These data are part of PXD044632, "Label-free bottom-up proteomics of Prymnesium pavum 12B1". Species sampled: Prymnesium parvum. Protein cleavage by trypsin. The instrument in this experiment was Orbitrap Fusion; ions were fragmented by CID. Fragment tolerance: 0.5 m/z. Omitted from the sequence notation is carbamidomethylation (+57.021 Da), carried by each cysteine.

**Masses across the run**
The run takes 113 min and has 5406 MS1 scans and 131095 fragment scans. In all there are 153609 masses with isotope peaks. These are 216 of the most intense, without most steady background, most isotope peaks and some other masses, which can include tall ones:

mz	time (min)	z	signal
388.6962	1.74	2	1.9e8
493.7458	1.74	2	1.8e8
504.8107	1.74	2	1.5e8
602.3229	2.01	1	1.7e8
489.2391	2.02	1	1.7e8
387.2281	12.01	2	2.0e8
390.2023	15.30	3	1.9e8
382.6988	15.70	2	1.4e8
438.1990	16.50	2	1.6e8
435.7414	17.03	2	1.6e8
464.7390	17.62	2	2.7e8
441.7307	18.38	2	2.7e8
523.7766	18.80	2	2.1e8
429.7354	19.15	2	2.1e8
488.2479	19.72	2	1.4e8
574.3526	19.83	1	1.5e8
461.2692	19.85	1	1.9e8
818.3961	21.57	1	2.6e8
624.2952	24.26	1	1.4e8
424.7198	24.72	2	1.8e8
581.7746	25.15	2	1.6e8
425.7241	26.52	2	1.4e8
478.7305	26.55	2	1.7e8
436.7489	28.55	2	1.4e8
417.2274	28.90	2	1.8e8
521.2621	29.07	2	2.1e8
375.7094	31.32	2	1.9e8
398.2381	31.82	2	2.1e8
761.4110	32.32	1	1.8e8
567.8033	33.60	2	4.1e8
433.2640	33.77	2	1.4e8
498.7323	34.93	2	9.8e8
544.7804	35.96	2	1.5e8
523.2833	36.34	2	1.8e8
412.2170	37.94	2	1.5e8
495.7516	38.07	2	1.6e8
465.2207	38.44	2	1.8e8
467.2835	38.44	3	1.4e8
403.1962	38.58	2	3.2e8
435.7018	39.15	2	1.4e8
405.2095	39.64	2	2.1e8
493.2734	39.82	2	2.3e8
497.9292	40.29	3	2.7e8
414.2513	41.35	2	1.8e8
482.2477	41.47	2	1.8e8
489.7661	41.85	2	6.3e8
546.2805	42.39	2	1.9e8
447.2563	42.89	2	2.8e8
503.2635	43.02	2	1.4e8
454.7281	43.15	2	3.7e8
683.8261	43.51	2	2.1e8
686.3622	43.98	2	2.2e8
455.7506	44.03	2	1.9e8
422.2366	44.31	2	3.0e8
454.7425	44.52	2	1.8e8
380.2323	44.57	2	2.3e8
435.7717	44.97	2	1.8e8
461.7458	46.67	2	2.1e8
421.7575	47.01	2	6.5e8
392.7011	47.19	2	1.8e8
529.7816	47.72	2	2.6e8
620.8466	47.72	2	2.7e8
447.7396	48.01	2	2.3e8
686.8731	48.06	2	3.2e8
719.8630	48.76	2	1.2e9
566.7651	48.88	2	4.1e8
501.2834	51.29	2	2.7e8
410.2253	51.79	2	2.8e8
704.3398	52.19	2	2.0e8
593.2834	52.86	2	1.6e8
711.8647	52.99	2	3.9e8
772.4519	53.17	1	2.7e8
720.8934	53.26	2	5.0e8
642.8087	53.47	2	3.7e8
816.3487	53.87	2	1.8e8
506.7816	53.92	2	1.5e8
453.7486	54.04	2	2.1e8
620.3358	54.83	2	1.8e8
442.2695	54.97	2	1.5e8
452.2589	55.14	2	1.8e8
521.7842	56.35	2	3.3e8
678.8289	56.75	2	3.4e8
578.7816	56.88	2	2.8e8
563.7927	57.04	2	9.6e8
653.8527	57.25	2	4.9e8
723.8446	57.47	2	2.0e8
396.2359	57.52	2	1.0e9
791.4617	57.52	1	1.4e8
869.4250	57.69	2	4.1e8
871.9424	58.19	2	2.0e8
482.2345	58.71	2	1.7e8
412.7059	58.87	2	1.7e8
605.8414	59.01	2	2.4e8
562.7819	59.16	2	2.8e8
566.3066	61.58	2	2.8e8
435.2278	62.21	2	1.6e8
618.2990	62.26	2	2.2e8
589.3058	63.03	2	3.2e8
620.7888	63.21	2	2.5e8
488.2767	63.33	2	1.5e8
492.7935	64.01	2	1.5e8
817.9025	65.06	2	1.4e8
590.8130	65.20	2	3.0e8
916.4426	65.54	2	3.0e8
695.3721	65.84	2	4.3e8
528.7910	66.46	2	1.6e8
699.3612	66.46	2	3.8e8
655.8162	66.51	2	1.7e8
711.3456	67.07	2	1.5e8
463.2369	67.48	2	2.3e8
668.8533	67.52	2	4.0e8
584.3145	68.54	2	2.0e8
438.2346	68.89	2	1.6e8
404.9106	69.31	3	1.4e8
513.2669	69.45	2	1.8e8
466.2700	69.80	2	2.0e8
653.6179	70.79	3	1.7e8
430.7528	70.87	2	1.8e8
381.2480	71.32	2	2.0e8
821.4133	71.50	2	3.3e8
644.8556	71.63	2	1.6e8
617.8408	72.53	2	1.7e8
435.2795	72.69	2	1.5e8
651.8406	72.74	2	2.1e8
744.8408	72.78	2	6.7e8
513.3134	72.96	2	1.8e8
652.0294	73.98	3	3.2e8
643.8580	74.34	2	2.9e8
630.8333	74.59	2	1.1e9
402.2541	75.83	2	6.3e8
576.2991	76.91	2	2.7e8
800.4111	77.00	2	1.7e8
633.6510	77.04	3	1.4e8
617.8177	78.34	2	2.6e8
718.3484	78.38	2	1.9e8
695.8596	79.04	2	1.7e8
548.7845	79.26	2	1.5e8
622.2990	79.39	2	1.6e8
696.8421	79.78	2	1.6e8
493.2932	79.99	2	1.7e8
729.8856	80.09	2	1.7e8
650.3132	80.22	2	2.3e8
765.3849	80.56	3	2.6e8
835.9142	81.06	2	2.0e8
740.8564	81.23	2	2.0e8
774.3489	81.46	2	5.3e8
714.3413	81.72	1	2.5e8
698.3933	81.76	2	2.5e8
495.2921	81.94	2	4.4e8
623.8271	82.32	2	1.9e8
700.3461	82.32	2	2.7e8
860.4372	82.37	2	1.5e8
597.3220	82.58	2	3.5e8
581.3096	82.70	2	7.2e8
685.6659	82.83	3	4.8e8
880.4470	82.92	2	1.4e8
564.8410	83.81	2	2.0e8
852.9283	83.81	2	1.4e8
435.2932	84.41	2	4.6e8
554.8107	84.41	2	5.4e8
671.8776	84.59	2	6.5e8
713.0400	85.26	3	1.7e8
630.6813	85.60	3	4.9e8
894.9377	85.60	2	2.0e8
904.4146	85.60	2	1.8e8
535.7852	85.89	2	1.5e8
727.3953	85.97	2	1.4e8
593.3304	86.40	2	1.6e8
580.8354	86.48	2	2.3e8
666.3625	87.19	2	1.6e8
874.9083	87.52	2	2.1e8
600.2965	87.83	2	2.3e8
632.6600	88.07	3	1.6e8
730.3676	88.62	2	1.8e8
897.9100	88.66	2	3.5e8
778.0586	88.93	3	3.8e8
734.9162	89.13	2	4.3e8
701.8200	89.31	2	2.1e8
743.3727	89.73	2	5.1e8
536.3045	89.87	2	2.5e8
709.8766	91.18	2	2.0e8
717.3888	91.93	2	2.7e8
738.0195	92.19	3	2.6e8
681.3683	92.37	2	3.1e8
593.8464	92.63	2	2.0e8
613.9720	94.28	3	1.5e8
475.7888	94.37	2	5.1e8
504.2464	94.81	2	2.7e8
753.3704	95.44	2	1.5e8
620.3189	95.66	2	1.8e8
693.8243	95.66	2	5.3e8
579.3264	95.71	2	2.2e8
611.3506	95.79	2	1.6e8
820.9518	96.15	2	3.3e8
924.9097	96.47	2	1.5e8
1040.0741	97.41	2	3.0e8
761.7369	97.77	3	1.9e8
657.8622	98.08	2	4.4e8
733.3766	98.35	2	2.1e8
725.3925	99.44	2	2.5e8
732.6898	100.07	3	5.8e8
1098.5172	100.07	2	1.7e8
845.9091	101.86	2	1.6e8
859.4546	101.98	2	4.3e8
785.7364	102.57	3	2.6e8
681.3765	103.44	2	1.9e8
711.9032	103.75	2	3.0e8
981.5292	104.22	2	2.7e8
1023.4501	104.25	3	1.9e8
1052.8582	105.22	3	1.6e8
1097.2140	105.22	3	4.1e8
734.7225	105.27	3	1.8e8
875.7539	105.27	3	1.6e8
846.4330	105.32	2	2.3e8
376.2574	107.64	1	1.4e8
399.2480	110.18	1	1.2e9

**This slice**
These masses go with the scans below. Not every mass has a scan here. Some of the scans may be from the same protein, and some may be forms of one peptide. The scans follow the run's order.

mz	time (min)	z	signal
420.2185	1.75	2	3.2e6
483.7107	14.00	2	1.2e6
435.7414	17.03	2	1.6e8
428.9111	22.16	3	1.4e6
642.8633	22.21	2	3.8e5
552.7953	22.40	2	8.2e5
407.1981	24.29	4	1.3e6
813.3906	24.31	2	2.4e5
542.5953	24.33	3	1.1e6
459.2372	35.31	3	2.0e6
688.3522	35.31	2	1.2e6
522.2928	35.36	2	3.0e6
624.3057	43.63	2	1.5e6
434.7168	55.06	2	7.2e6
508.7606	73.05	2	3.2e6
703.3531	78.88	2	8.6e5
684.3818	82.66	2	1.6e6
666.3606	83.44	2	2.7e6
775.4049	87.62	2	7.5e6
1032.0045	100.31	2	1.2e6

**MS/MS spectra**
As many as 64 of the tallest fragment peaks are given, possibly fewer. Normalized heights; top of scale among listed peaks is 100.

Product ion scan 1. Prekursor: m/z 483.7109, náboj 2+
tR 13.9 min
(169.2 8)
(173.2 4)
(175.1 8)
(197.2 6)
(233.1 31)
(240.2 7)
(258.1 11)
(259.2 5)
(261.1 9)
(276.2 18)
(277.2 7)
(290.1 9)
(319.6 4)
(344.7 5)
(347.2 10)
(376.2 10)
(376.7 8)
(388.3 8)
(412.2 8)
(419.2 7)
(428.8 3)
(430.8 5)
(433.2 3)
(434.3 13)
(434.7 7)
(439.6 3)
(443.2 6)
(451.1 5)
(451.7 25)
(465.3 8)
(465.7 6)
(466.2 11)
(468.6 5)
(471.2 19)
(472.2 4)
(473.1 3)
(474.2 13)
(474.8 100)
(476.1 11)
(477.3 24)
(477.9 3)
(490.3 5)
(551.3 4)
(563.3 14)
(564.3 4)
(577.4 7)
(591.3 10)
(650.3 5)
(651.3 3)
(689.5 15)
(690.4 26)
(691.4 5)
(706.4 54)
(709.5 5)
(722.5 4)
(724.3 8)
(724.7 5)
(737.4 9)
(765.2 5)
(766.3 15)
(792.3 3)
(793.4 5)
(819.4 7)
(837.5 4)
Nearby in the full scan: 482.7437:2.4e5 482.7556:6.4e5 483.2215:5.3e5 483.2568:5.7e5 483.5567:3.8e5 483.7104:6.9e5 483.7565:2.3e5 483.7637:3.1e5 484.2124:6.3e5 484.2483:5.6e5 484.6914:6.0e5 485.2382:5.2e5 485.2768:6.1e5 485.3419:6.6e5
Ions assigned: 175.1 y1; 233.1 a2; 258.1 y2-H2O; 261.1 b2; 276.2 y2; 347.2 y3; 474.8 precursor-H2O^2; 476.1 y4; 577.4 y5; 706.4 y6; 792.3 b7
Putative peptide: (+42.01)-M(+15.99)AETEATR
Estimated confidence: 85%
Other contenders: something unlisted (15%)

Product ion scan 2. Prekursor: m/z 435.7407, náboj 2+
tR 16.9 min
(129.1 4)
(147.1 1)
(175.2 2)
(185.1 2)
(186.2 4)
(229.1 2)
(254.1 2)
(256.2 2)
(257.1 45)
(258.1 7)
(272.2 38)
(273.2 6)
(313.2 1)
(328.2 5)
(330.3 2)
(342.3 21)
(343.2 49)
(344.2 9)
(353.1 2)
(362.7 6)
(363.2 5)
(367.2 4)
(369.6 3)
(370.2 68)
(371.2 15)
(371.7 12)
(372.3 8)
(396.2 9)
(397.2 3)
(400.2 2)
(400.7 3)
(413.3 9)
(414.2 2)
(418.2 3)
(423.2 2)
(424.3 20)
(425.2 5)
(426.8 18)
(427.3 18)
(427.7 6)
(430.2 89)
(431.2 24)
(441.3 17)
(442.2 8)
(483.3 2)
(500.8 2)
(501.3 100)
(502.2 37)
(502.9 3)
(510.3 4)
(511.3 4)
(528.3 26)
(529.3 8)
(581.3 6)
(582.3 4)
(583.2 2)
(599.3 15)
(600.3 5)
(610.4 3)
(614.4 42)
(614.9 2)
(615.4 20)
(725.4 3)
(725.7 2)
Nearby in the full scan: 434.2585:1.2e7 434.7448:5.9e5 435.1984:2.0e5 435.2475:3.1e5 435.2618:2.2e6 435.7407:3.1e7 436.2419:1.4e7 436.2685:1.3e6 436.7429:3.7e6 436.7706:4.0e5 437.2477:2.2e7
Ions assigned: 175.2 y1; 272.2 y2; 342.3 a3; 343.2 y3; 370.2 b3; 371.2 b3+i; 371.7 y7^2; 396.2 y4-H2O; 426.8 precursor-H2O^2; 501.3 y5; 502.2 y5+i; 510.3 b5-H2O; 528.3 b5; 529.3 b5+i; 581.3 b6-H2O; 599.3 b6; 600.3 b6+i; 725.4 y7-NH3
Putative peptide: QLQSAAPR
Estimated confidence: 70%
Other contenders: QQLSAAPR (20%); QLQASAPR (5%)

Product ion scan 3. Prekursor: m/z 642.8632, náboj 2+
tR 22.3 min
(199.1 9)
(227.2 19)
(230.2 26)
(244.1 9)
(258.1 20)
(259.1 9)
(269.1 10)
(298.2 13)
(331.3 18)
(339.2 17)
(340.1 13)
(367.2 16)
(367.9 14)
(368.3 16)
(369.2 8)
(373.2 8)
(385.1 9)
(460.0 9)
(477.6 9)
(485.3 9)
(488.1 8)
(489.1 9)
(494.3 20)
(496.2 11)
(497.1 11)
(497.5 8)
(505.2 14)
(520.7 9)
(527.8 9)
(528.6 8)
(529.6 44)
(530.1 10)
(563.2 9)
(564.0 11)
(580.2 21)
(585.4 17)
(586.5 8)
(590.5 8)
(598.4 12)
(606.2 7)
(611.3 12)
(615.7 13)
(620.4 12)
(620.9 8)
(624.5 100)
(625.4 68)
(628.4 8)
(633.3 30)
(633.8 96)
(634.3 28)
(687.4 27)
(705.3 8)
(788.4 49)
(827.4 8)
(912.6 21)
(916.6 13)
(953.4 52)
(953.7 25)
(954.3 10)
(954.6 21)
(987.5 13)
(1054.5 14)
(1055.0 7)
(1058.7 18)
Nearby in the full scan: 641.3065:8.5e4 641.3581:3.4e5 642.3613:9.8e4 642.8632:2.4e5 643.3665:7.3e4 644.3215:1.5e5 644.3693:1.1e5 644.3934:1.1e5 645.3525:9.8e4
Ions assigned: 199.1 a2; 227.2 b2; 298.2 b3; 373.2 y3; 494.3 y9^2; 529.6 y10^2; 598.4 b6; 633.8 precursor-H2O^2; 687.4 y6; 788.4 y7; 912.6 b9; 916.6 y8; 987.5 y9; 1058.7 y10
Putative peptide: LLAAQTGTRPEK
Estimated confidence: 99%

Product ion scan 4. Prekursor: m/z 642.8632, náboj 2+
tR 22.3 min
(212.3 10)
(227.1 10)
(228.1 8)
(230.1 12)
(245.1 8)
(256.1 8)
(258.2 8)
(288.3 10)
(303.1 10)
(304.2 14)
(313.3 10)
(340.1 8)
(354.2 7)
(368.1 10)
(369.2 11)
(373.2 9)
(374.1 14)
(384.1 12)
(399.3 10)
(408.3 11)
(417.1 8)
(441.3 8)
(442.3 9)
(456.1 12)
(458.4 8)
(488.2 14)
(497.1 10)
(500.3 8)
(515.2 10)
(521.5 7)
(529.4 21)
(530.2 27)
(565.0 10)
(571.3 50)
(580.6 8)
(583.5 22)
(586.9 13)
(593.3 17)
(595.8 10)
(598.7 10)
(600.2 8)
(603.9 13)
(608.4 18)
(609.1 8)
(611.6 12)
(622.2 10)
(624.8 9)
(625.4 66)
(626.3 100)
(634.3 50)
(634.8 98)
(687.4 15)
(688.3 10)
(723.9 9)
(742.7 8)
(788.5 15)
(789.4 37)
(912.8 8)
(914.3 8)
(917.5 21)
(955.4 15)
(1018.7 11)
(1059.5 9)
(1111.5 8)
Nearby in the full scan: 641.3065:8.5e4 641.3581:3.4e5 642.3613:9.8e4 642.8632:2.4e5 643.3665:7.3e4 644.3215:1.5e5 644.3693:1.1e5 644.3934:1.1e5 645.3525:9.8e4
The same precursor as scan 3 and at about the same time. Recurring here: scan 3's b2, b9, y3, y6 and y7.
Ions assigned: 227.1 b2; 258.2 y2-H2O; 369.2 b4; 373.2 y3; 529.4 y4; 634.8 precursor-NH3^2; 687.4 y6; 788.5 y7; 912.8 b9
Putative peptide: LLAAQTGTRPEK
Estimated confidence: 90%

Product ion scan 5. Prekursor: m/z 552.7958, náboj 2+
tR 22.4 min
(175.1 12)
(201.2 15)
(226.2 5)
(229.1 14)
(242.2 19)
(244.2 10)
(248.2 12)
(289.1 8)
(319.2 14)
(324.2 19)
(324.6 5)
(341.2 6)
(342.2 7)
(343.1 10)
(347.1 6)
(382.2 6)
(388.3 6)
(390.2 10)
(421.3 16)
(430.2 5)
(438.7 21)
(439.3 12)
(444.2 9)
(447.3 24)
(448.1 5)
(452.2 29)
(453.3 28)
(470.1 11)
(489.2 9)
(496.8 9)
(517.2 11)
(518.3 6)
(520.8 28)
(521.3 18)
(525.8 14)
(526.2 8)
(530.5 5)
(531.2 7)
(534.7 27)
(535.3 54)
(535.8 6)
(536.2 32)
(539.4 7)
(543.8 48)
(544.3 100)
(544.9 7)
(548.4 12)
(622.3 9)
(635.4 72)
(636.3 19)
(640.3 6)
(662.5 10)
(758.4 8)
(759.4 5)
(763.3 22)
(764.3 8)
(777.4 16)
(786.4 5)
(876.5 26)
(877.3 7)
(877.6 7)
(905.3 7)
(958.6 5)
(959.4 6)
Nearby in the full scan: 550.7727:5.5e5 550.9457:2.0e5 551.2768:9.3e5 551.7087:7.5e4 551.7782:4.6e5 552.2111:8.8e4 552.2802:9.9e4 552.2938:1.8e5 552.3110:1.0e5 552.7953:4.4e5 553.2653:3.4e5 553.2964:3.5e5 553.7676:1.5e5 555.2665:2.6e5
Ions assigned: 201.2 a2; 229.1 b2; 248.2 y2; 319.2 y3; 324.2 b3-H2O; 342.2 b3; 382.2 y8^2; 390.2 y4; 430.2 y5-NH3; 438.7 y9^2; 447.3 y5; 448.1 y5+i; 452.2 b4-H2O; 539.4 b5-H2O; 543.8 precursor-H2O^2; 548.4 y6; 635.4 y7; 636.3 y7+i; 640.3 b6-H2O; 758.4 a8; 763.3 y8; 764.3 y8+i; 786.4 b8; 876.5 y9; 877.3 y9+i
Putative peptide: EVLQSTGAATK
Estimated confidence: 99%

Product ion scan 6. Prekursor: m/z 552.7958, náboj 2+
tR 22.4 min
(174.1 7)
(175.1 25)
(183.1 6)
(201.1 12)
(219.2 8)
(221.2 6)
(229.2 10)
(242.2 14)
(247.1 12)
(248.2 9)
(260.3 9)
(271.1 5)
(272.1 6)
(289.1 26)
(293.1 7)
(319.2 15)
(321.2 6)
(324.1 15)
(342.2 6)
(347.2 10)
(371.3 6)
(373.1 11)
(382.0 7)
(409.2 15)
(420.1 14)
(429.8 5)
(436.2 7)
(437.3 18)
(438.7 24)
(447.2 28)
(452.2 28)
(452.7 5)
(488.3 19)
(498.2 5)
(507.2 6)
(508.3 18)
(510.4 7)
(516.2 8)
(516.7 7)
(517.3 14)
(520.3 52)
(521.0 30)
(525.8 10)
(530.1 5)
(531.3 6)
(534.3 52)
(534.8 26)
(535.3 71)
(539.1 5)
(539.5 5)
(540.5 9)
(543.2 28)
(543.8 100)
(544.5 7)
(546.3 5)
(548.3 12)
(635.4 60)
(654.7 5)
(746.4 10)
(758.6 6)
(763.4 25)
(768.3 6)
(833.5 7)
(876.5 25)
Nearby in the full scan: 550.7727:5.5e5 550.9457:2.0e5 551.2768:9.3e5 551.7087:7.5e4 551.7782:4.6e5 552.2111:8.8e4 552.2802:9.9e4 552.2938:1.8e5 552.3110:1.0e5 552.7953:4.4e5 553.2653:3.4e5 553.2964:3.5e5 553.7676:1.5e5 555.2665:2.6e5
The same precursor as scan 5 and at about the same time. Recurring here: that scan's b3, y3, y5, y6, y7, y8, y9 and y9^2.
Ions assigned: 201.1 a2; 229.2 b2; 319.2 y3; 324.1 b3-H2O; 342.2 b3; 373.1 y4-NH3 or y8-H2O^2; 438.7 y9^2; 447.2 y5; 452.2 b4-H2O; 488.3 y10^2; 531.3 y6-NH3; 543.8 precursor-H2O^2; 548.3 y6; 635.4 y7; 746.4 y8-NH3; 763.4 y8; 768.3 b8-H2O; 876.5 y9
Putative peptide: EVLQSTGAATK
Estimated confidence: 99%

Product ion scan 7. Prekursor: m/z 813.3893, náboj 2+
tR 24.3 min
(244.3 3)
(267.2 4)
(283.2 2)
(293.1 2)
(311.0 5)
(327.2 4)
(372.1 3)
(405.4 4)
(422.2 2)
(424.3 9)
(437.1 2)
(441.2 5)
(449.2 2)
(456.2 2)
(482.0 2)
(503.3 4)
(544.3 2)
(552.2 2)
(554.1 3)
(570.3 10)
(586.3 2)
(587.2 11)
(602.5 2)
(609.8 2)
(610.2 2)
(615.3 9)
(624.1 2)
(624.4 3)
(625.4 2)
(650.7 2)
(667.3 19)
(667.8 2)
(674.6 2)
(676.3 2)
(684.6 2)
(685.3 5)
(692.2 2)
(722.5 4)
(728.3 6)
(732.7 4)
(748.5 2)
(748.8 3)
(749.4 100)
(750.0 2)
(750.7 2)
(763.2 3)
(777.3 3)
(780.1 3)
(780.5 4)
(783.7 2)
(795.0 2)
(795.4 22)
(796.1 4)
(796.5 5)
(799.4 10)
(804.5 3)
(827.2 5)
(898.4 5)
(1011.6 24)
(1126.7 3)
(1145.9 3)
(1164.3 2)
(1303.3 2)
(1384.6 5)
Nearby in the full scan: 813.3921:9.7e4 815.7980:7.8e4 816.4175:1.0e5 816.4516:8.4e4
Ions assigned: 587.2 a5; 615.3 b5; 728.3 y6; 799.4 y7; 804.5 precursor-H2O^2; 898.4 b8; 1011.6 y9; 1126.7 y10; 1384.6 y12
Putative peptide: IKEEDPDAPPSHYK
Estimated confidence: 90%

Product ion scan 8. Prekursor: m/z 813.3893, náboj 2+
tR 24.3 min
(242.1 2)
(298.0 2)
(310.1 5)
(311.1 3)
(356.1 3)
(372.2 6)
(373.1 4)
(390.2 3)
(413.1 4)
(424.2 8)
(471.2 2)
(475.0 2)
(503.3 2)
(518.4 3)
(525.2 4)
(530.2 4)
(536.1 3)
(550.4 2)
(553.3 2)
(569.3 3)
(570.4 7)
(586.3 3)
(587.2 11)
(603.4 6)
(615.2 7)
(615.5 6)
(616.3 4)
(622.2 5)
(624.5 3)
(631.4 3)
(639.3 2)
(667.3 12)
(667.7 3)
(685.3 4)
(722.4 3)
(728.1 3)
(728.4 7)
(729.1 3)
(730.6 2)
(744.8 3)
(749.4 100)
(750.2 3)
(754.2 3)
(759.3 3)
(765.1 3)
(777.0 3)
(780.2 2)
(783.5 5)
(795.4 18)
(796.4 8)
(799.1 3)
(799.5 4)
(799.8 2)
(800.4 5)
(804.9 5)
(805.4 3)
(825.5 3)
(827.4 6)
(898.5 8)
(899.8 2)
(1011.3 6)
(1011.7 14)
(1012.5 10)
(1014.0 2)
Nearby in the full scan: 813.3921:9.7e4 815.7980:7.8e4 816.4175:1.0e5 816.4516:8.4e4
The same precursor as scan 7 and at about the same time. Shared peaks include that scan's b8, y6 and y9.
Ions assigned: 310.1 y2; 587.2 a5; 631.4 y5; 728.4 y6; 827.4 b7; 898.5 b8; 1011.7 y9; 1012.5 y9+i
Putative peptide: IKEEDPDAPPSHYK
Estimated confidence: 90%

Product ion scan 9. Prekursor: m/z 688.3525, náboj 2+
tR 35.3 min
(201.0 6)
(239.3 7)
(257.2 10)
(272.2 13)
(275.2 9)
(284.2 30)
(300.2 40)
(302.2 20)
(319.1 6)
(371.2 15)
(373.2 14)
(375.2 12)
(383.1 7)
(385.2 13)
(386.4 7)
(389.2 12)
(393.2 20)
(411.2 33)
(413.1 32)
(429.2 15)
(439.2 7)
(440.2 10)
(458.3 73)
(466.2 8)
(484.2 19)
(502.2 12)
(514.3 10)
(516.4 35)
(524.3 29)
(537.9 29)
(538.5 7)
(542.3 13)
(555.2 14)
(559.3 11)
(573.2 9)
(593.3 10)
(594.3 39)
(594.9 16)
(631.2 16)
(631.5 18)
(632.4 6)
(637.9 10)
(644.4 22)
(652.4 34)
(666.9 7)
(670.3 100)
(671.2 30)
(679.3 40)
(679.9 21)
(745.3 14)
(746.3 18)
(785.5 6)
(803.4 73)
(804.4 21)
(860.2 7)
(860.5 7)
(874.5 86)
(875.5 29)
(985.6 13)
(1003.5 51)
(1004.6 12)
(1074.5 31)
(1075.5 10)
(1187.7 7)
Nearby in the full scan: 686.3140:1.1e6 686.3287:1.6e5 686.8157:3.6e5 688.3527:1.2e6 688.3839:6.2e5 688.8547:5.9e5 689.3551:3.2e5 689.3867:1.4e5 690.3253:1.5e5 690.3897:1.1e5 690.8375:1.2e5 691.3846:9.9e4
Ions assigned: 257.2 y2-H2O; 275.2 y2; 284.2 b3-H2O; 302.2 b3; 373.2 b4; 484.2 b5-H2O; 502.2 b5; 516.4 y4; 537.9 y10^2; 573.2 b6; 594.3 y11^2; 637.9 y12^2; 679.3 precursor-H2O^2; 745.3 b8; 746.3 y6; 785.5 y7-H2O; 803.4 y7; 804.4 y7+i; 860.5 b9; 874.5 y8; 875.5 y8+i; 1003.5 y9; 1004.6 y9+i; 1074.5 y10; 1075.5 y10+i; 1187.7 y11
Putative peptide: TSIAEAGDDIQKK
Estimated confidence: 99%

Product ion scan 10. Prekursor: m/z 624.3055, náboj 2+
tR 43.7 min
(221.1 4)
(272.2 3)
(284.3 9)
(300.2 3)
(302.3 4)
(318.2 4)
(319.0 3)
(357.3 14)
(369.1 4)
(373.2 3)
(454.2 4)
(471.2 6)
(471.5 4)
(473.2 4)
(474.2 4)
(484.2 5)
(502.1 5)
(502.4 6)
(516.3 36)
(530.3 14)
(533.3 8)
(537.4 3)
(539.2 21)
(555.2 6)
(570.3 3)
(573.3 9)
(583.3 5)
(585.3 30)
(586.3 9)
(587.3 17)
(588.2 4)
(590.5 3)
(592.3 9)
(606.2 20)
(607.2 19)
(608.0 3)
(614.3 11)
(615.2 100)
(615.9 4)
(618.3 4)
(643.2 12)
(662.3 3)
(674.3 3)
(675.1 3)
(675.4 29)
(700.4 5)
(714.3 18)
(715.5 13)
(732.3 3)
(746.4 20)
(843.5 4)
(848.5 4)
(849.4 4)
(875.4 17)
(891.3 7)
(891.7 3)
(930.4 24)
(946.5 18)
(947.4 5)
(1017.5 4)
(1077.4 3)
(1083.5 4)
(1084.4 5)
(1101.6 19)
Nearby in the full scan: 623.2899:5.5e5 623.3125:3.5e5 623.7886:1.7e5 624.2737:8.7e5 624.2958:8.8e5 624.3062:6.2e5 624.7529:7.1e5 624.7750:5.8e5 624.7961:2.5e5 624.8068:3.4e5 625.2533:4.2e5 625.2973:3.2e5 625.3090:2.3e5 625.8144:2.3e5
Against scan 9, the neutral mass is about 128.09 Da lighter. Shared peaks include that scan's b3, b4, b5 and b6. Shifted by that mass: that scan's y6 to 618.3 (y5 here), y7 to 675.4 (y6 here), y8 to 746.4 (y7 here), y9 to 875.4 (y8 here), y10 to 946.5 (y9 here).
Ions assigned: 284.3 b3-H2O; 302.3 b3; 373.2 b4; 484.2 b5-H2O; 502.4 b5; 530.3 y10^2; 573.3 b6; 615.2 precursor-H2O^2; 618.3 y5; 675.4 y6; 746.4 y7; 875.4 y8; 946.5 y9; 947.4 y9+i; 1083.5 b11-H2O; 1101.6 b11
Putative peptide: TSIAEAGDDIQK
Estimated confidence: 99%

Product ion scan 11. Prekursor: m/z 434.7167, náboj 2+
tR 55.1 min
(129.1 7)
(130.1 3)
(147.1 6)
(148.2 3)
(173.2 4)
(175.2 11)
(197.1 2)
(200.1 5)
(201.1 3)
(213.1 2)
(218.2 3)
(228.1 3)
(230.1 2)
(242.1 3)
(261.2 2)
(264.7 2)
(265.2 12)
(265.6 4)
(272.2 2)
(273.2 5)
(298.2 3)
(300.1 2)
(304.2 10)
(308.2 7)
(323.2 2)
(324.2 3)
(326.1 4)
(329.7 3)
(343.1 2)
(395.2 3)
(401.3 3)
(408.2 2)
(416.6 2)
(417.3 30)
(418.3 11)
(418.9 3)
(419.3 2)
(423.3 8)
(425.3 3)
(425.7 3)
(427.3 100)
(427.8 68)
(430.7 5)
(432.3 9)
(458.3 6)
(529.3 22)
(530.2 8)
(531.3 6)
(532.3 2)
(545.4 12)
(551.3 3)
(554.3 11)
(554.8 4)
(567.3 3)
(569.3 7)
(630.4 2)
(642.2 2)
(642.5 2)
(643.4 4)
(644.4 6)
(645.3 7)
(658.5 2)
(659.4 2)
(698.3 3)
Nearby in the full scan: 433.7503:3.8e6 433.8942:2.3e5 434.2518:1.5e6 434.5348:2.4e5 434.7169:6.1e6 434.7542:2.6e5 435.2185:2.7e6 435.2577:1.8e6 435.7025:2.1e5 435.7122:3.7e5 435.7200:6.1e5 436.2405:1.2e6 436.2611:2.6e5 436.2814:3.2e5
Ions assigned: none
Putative peptide: not identified

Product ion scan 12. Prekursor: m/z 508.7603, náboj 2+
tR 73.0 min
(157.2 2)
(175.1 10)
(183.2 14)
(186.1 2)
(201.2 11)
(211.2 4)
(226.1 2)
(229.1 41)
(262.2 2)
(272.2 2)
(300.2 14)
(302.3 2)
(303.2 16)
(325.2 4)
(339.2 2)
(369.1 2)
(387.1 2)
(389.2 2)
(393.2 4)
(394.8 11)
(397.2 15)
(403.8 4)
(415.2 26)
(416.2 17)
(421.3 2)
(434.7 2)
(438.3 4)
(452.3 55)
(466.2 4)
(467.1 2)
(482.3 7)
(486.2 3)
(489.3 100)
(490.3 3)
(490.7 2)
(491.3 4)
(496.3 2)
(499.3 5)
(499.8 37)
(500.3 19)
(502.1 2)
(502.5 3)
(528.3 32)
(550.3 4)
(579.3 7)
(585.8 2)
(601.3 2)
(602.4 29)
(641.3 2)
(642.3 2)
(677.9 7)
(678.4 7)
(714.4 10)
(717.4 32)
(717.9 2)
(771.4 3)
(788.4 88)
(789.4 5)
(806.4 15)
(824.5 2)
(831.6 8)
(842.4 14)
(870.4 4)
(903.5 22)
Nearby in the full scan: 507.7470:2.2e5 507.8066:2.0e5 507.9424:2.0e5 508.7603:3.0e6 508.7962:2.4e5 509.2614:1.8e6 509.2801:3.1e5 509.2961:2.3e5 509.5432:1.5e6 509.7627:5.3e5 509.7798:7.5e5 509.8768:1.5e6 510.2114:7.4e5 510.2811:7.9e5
Ions assigned: 157.2 y1-H2O; 175.1 y1; 201.2 a2; 211.2 b2-H2O; 229.1 b2; 272.2 a3; 300.2 b3; 303.2 y2; 394.8 y6^2; 397.2 b4-H2O; 415.2 b4; 452.3 y7^2; 489.3 y3; 490.3 y3+i; 499.8 precursor-H2O^2; 528.3 b5; 602.4 y4; 714.4 b6; 717.4 y5; 771.4 y6-NH3; 788.4 y6; 789.4 y6+i; 824.5 b7-H2O; 842.4 b7; 903.5 y7
Putative peptide: LDADIWQR
Estimated confidence: 99%

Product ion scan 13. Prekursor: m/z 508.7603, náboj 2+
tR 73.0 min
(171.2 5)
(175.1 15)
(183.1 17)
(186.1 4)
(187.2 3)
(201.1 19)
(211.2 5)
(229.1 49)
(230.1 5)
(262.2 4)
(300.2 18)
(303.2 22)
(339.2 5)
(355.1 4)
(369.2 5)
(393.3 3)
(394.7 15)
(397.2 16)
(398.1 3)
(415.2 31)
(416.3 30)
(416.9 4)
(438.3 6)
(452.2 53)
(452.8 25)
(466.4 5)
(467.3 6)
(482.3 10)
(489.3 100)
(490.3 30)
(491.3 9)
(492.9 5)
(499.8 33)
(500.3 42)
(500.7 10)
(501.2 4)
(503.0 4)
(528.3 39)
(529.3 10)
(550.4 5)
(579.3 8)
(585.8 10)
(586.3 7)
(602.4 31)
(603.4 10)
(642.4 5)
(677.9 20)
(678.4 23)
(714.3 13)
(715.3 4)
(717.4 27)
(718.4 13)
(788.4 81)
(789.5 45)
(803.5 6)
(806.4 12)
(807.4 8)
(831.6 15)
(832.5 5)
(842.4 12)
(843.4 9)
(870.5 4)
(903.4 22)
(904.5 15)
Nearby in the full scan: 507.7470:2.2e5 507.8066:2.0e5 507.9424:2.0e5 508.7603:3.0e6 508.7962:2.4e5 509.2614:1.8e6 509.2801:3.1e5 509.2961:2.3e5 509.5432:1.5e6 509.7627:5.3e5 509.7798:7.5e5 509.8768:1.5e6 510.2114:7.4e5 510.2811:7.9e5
The same precursor as scan 12 and at about the same time. Recurring here: scan 12's y2, y3, y4, y5, y6, y6^2, y7 and y7^2.
Ions assigned: 175.1 y1; 201.1 a2; 211.2 b2-H2O; 229.1 b2; 300.2 b3; 303.2 y2; 394.7 y6^2; 397.2 b4-H2O; 398.1 b4-H2O+i; 415.2 b4; 452.2 y7^2; 489.3 y3; 490.3 y3+i; 499.8 precursor-H2O^2; 528.3 b5; 529.3 b5+i; 602.4 y4; 603.4 y4+i; 714.3 b6; 715.3 b6+i; 717.4 y5; 718.4 y5+i; 788.4 y6; 789.5 y6+i; 842.4 b7; 903.4 y7; 904.5 y7+i
Putative peptide: LDADIWQR
Estimated confidence: 99%

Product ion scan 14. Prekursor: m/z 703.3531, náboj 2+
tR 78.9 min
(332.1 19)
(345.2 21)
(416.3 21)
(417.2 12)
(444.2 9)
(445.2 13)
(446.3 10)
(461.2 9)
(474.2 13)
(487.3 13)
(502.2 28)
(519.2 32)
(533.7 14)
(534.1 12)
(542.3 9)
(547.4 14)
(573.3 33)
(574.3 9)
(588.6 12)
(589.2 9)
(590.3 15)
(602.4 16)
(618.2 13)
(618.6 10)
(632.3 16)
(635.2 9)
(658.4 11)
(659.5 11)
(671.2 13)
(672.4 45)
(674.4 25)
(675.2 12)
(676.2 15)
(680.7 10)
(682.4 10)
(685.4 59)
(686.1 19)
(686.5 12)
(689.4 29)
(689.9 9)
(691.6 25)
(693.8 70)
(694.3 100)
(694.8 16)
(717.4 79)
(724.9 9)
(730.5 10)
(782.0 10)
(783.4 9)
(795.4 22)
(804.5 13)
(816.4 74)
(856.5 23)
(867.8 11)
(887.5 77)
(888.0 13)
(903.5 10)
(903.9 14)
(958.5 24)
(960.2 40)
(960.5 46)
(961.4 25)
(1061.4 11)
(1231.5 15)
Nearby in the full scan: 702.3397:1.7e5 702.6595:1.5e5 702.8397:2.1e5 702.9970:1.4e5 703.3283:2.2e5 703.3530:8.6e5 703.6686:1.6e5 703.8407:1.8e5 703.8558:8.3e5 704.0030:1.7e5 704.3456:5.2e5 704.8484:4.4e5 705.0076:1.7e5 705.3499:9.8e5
Ions assigned: 345.2 y3; 416.3 y4; 487.3 y5; 502.2 b5-NH3; 519.2 b5; 573.3 b6-NH3; 574.3 b6-NH3+i; 590.3 b6; 602.4 y6; 672.4 b7-NH3; 689.4 b7; 694.3 precursor-H2O^2; 717.4 y7; 804.5 b8; 816.4 y8; 887.5 y9; 958.5 y10
Putative peptide: GLYNAAVDDAAGIR
Estimated confidence: 99%

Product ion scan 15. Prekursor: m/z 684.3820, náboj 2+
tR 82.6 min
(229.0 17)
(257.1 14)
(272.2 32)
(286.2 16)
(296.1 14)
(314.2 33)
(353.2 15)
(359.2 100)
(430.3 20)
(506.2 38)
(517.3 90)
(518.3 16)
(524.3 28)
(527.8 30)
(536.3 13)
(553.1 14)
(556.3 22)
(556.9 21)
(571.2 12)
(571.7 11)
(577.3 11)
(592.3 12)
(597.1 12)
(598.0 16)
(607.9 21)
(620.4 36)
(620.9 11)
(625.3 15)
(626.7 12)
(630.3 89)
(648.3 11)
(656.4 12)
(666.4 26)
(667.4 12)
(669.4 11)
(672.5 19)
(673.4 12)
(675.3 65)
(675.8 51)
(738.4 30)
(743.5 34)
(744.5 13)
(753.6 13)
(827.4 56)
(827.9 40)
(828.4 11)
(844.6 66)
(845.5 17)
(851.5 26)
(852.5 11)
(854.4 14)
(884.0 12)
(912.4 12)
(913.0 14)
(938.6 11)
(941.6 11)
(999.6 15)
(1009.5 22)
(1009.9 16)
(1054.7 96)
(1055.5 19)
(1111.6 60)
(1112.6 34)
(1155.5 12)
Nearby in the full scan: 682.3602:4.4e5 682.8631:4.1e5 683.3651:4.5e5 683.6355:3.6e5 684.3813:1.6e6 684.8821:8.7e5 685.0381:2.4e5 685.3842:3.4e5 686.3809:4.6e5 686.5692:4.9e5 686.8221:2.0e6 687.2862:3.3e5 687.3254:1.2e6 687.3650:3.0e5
Ions assigned: 257.1 b4; 272.2 y2; 286.2 a5; 296.1 b5-H2O; 314.2 b5; 359.2 y3; 430.3 y4; 517.3 y5; 518.3 y5+i; 524.3 b7; 527.8 y10^2; 556.3 y11^2; 620.4 y13^2; 625.3 b8; 630.3 y6; 675.3 precursor-H2O^2; 738.4 b9; 743.5 y7; 744.5 y7+i; 844.6 y8; 845.5 y8+i; 851.5 b10; 852.5 b10+i; 938.6 b11; 1009.5 b12; 1054.7 y10; 1055.5 y10+i; 1111.6 y11; 1112.6 y11+i
Putative peptide: GAGAGPITLLSASPR
Estimated confidence: 99%

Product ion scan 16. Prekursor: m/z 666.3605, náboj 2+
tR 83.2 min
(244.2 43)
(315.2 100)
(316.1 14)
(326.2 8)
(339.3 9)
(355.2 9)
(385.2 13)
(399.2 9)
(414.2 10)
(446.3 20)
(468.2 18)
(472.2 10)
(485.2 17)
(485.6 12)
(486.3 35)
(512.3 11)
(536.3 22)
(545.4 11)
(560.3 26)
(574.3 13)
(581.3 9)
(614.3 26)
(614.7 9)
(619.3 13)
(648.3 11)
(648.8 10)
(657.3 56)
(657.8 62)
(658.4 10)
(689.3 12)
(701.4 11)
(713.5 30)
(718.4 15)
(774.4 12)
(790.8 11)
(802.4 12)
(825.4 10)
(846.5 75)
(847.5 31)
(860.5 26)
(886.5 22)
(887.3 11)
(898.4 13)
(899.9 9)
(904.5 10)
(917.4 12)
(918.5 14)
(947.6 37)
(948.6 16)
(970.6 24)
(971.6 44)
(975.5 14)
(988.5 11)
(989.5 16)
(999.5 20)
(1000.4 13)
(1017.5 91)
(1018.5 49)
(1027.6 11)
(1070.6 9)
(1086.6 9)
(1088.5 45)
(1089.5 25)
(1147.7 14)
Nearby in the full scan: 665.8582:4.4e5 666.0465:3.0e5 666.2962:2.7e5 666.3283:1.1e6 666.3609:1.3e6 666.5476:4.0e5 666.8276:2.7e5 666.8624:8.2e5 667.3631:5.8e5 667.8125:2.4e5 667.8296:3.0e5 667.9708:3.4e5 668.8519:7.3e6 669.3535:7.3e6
Ions assigned: none
Putative peptide: no reliable match

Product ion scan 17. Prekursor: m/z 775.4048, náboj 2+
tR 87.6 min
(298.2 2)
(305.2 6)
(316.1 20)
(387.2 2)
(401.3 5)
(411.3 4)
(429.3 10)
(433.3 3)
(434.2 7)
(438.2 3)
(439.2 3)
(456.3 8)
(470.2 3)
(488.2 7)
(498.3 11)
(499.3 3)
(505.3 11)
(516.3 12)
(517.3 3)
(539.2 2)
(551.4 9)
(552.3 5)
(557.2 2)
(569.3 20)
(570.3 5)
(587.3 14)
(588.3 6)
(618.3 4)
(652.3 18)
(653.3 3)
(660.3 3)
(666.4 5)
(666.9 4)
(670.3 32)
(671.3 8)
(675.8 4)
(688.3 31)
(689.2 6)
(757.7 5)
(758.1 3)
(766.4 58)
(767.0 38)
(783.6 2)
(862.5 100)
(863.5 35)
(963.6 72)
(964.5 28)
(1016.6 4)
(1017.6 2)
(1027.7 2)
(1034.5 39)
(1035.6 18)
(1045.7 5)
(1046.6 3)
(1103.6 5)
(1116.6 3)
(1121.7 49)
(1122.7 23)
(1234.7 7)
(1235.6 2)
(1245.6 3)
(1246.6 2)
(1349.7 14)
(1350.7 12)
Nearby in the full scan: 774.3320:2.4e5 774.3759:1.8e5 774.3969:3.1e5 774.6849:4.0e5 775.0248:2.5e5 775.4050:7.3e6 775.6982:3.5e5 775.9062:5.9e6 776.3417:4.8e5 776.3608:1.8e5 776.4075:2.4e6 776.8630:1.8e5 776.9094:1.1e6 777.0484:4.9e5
Ions assigned: 298.2 b3-H2O; 305.2 y3; 316.1 b3; 401.3 a4; 411.3 b4-H2O; 429.3 b4; 434.2 y4; 498.3 b5-H2O; 505.3 y5; 516.3 b5; 517.3 b5+i; 569.3 b6-H2O; 587.3 b6; 588.3 b6+i; 618.3 y6; 670.3 b7-H2O; 671.3 b7-H2O+i; 688.3 b7; 689.2 b7+i; 766.4 precursor-H2O^2; 862.5 y8; 863.5 y8+i; 963.6 y9; 964.5 y9+i; 1016.6 y10-H2O; 1027.7 b10-H2O; 1034.5 y10; 1035.6 y10+i; 1045.7 b10; 1046.6 b10+i; 1103.6 y11-H2O; 1116.6 b11; 1121.7 y11; 1122.7 y11+i; 1234.7 y12; 1235.6 y12+i; 1245.6 b12; 1246.6 b12+i; 1349.7 y13; 1350.7 y13+i
Putative peptide: TVDLSATPFIAESAK
Estimated confidence: 99%

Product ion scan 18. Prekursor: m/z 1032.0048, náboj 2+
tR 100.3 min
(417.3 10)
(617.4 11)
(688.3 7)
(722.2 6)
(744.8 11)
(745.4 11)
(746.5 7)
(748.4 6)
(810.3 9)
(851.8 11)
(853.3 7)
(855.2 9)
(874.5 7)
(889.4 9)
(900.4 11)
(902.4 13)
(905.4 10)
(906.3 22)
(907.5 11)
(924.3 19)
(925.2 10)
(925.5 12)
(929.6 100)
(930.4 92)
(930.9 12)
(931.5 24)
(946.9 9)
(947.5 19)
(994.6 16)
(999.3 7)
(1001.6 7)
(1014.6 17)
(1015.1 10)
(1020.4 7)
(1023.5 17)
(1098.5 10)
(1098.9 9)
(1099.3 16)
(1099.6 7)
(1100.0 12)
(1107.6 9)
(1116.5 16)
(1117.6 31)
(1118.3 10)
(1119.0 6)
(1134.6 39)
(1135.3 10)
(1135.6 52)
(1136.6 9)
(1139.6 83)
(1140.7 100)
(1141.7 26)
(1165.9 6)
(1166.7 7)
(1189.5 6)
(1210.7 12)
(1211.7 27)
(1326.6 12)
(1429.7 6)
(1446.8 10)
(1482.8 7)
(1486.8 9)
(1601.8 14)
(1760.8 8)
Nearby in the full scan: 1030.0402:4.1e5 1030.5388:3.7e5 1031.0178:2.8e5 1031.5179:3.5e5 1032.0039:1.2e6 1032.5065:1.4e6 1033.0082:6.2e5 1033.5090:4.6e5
Ions assigned: 417.3 y3; 617.4 y5; 688.3 y6; 745.4 y7; 853.3 b7; 906.3 b8-H2O; 907.5 b8-H2O+i; 924.3 b8; 925.2 b8+i; 929.6 y9; 1116.5 b10-H2O; 1134.6 b10; 1139.6 y11; 1210.7 y12; 1429.7 b14-NH3; 1446.8 b14
Putative peptide: LFTTDCDAPLPSGASLLER
Estimated confidence: 99%

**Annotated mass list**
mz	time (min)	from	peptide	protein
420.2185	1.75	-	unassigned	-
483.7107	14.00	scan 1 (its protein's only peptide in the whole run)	(+42.01)-M(+15.99)AETEATR	Calcineurin-like phosphoesterase domain-containing protein (A0AB34JYV7) (rests on one peptide)
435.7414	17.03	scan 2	QLQSAAPR (uncertain)	sphingomyelin phosphodiesterase (A0AB34J6U3), if the peptide is right
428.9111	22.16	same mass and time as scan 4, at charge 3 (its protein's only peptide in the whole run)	LLAAQTGTRPEK	Ubiquitin-like domain-containing protein (A0AB34J3G9) (rests on one peptide)
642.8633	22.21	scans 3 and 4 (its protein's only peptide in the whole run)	LLAAQTGTRPEK	Ubiquitin-like domain-containing protein (A0AB34J3G9) (rests on one peptide)
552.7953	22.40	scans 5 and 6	EVLQSTGAATK	EF-hand domain-containing protein (A0AB34IDR6)
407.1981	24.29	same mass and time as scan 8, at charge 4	IKEEDPDAPPSHYK	Uncharacterized protein (A0AB34IRW5)
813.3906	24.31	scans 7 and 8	IKEEDPDAPPSHYK	Uncharacterized protein (A0AB34IRW5)
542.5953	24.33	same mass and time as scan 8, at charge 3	IKEEDPDAPPSHYK	Uncharacterized protein (A0AB34IRW5)
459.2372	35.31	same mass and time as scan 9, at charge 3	TSIAEAGDDIQKK	Protein C10 (A0AB34J848)
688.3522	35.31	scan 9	TSIAEAGDDIQKK	Protein C10 (A0AB34J848)
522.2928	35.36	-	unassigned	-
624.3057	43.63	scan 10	TSIAEAGDDIQK	Protein C10 (A0AB34J848)
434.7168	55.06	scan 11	unassigned	-
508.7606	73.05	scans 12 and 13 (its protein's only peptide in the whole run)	LDADIWQR	UDP-galactose transporter (A0AB34IKI8) (rests on one peptide)
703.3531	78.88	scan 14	GLYNAAVDDAAGIR	EF-hand domain-containing protein (A0AB34IDR6)
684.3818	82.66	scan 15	GAGAGPITLLSASPR	Uncharacterized protein (A0AB34J4P2)
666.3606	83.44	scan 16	unassigned	-
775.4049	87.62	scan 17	TVDLSATPFIAESAK	Uncharacterized protein (A0AB34IRW5)
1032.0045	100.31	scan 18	LFTTDCDAPLPSGASLLER	Uncharacterized protein (A0AB34J4P2)

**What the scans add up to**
- Scans 5, 6 and 14: 2 peptides of EF-hand domain-containing protein (AB1Y20_014595, A0AB34IDR6). These scans cover residues 80-93 and 288-298 of its 350 residues.
- Scans 7, 8 and 17: 2 peptides of Uncharacterized protein (AB1Y20_010413, A0AB34IRW5). These scans cover residues 23-36 and 103-117 of its 158 residues.
- Scans 9 and 10: 2 peptides of Protein C10 (AB1Y20_002294, A0AB34J848). These scans cover residues 34-46 of its 122 residues.
- Scans 15 and 18: 2 peptides of Uncharacterized protein (AB1Y20_006253, A0AB34J4P2). These scans cover residues 139-157 and 162-176 of its 359 residues.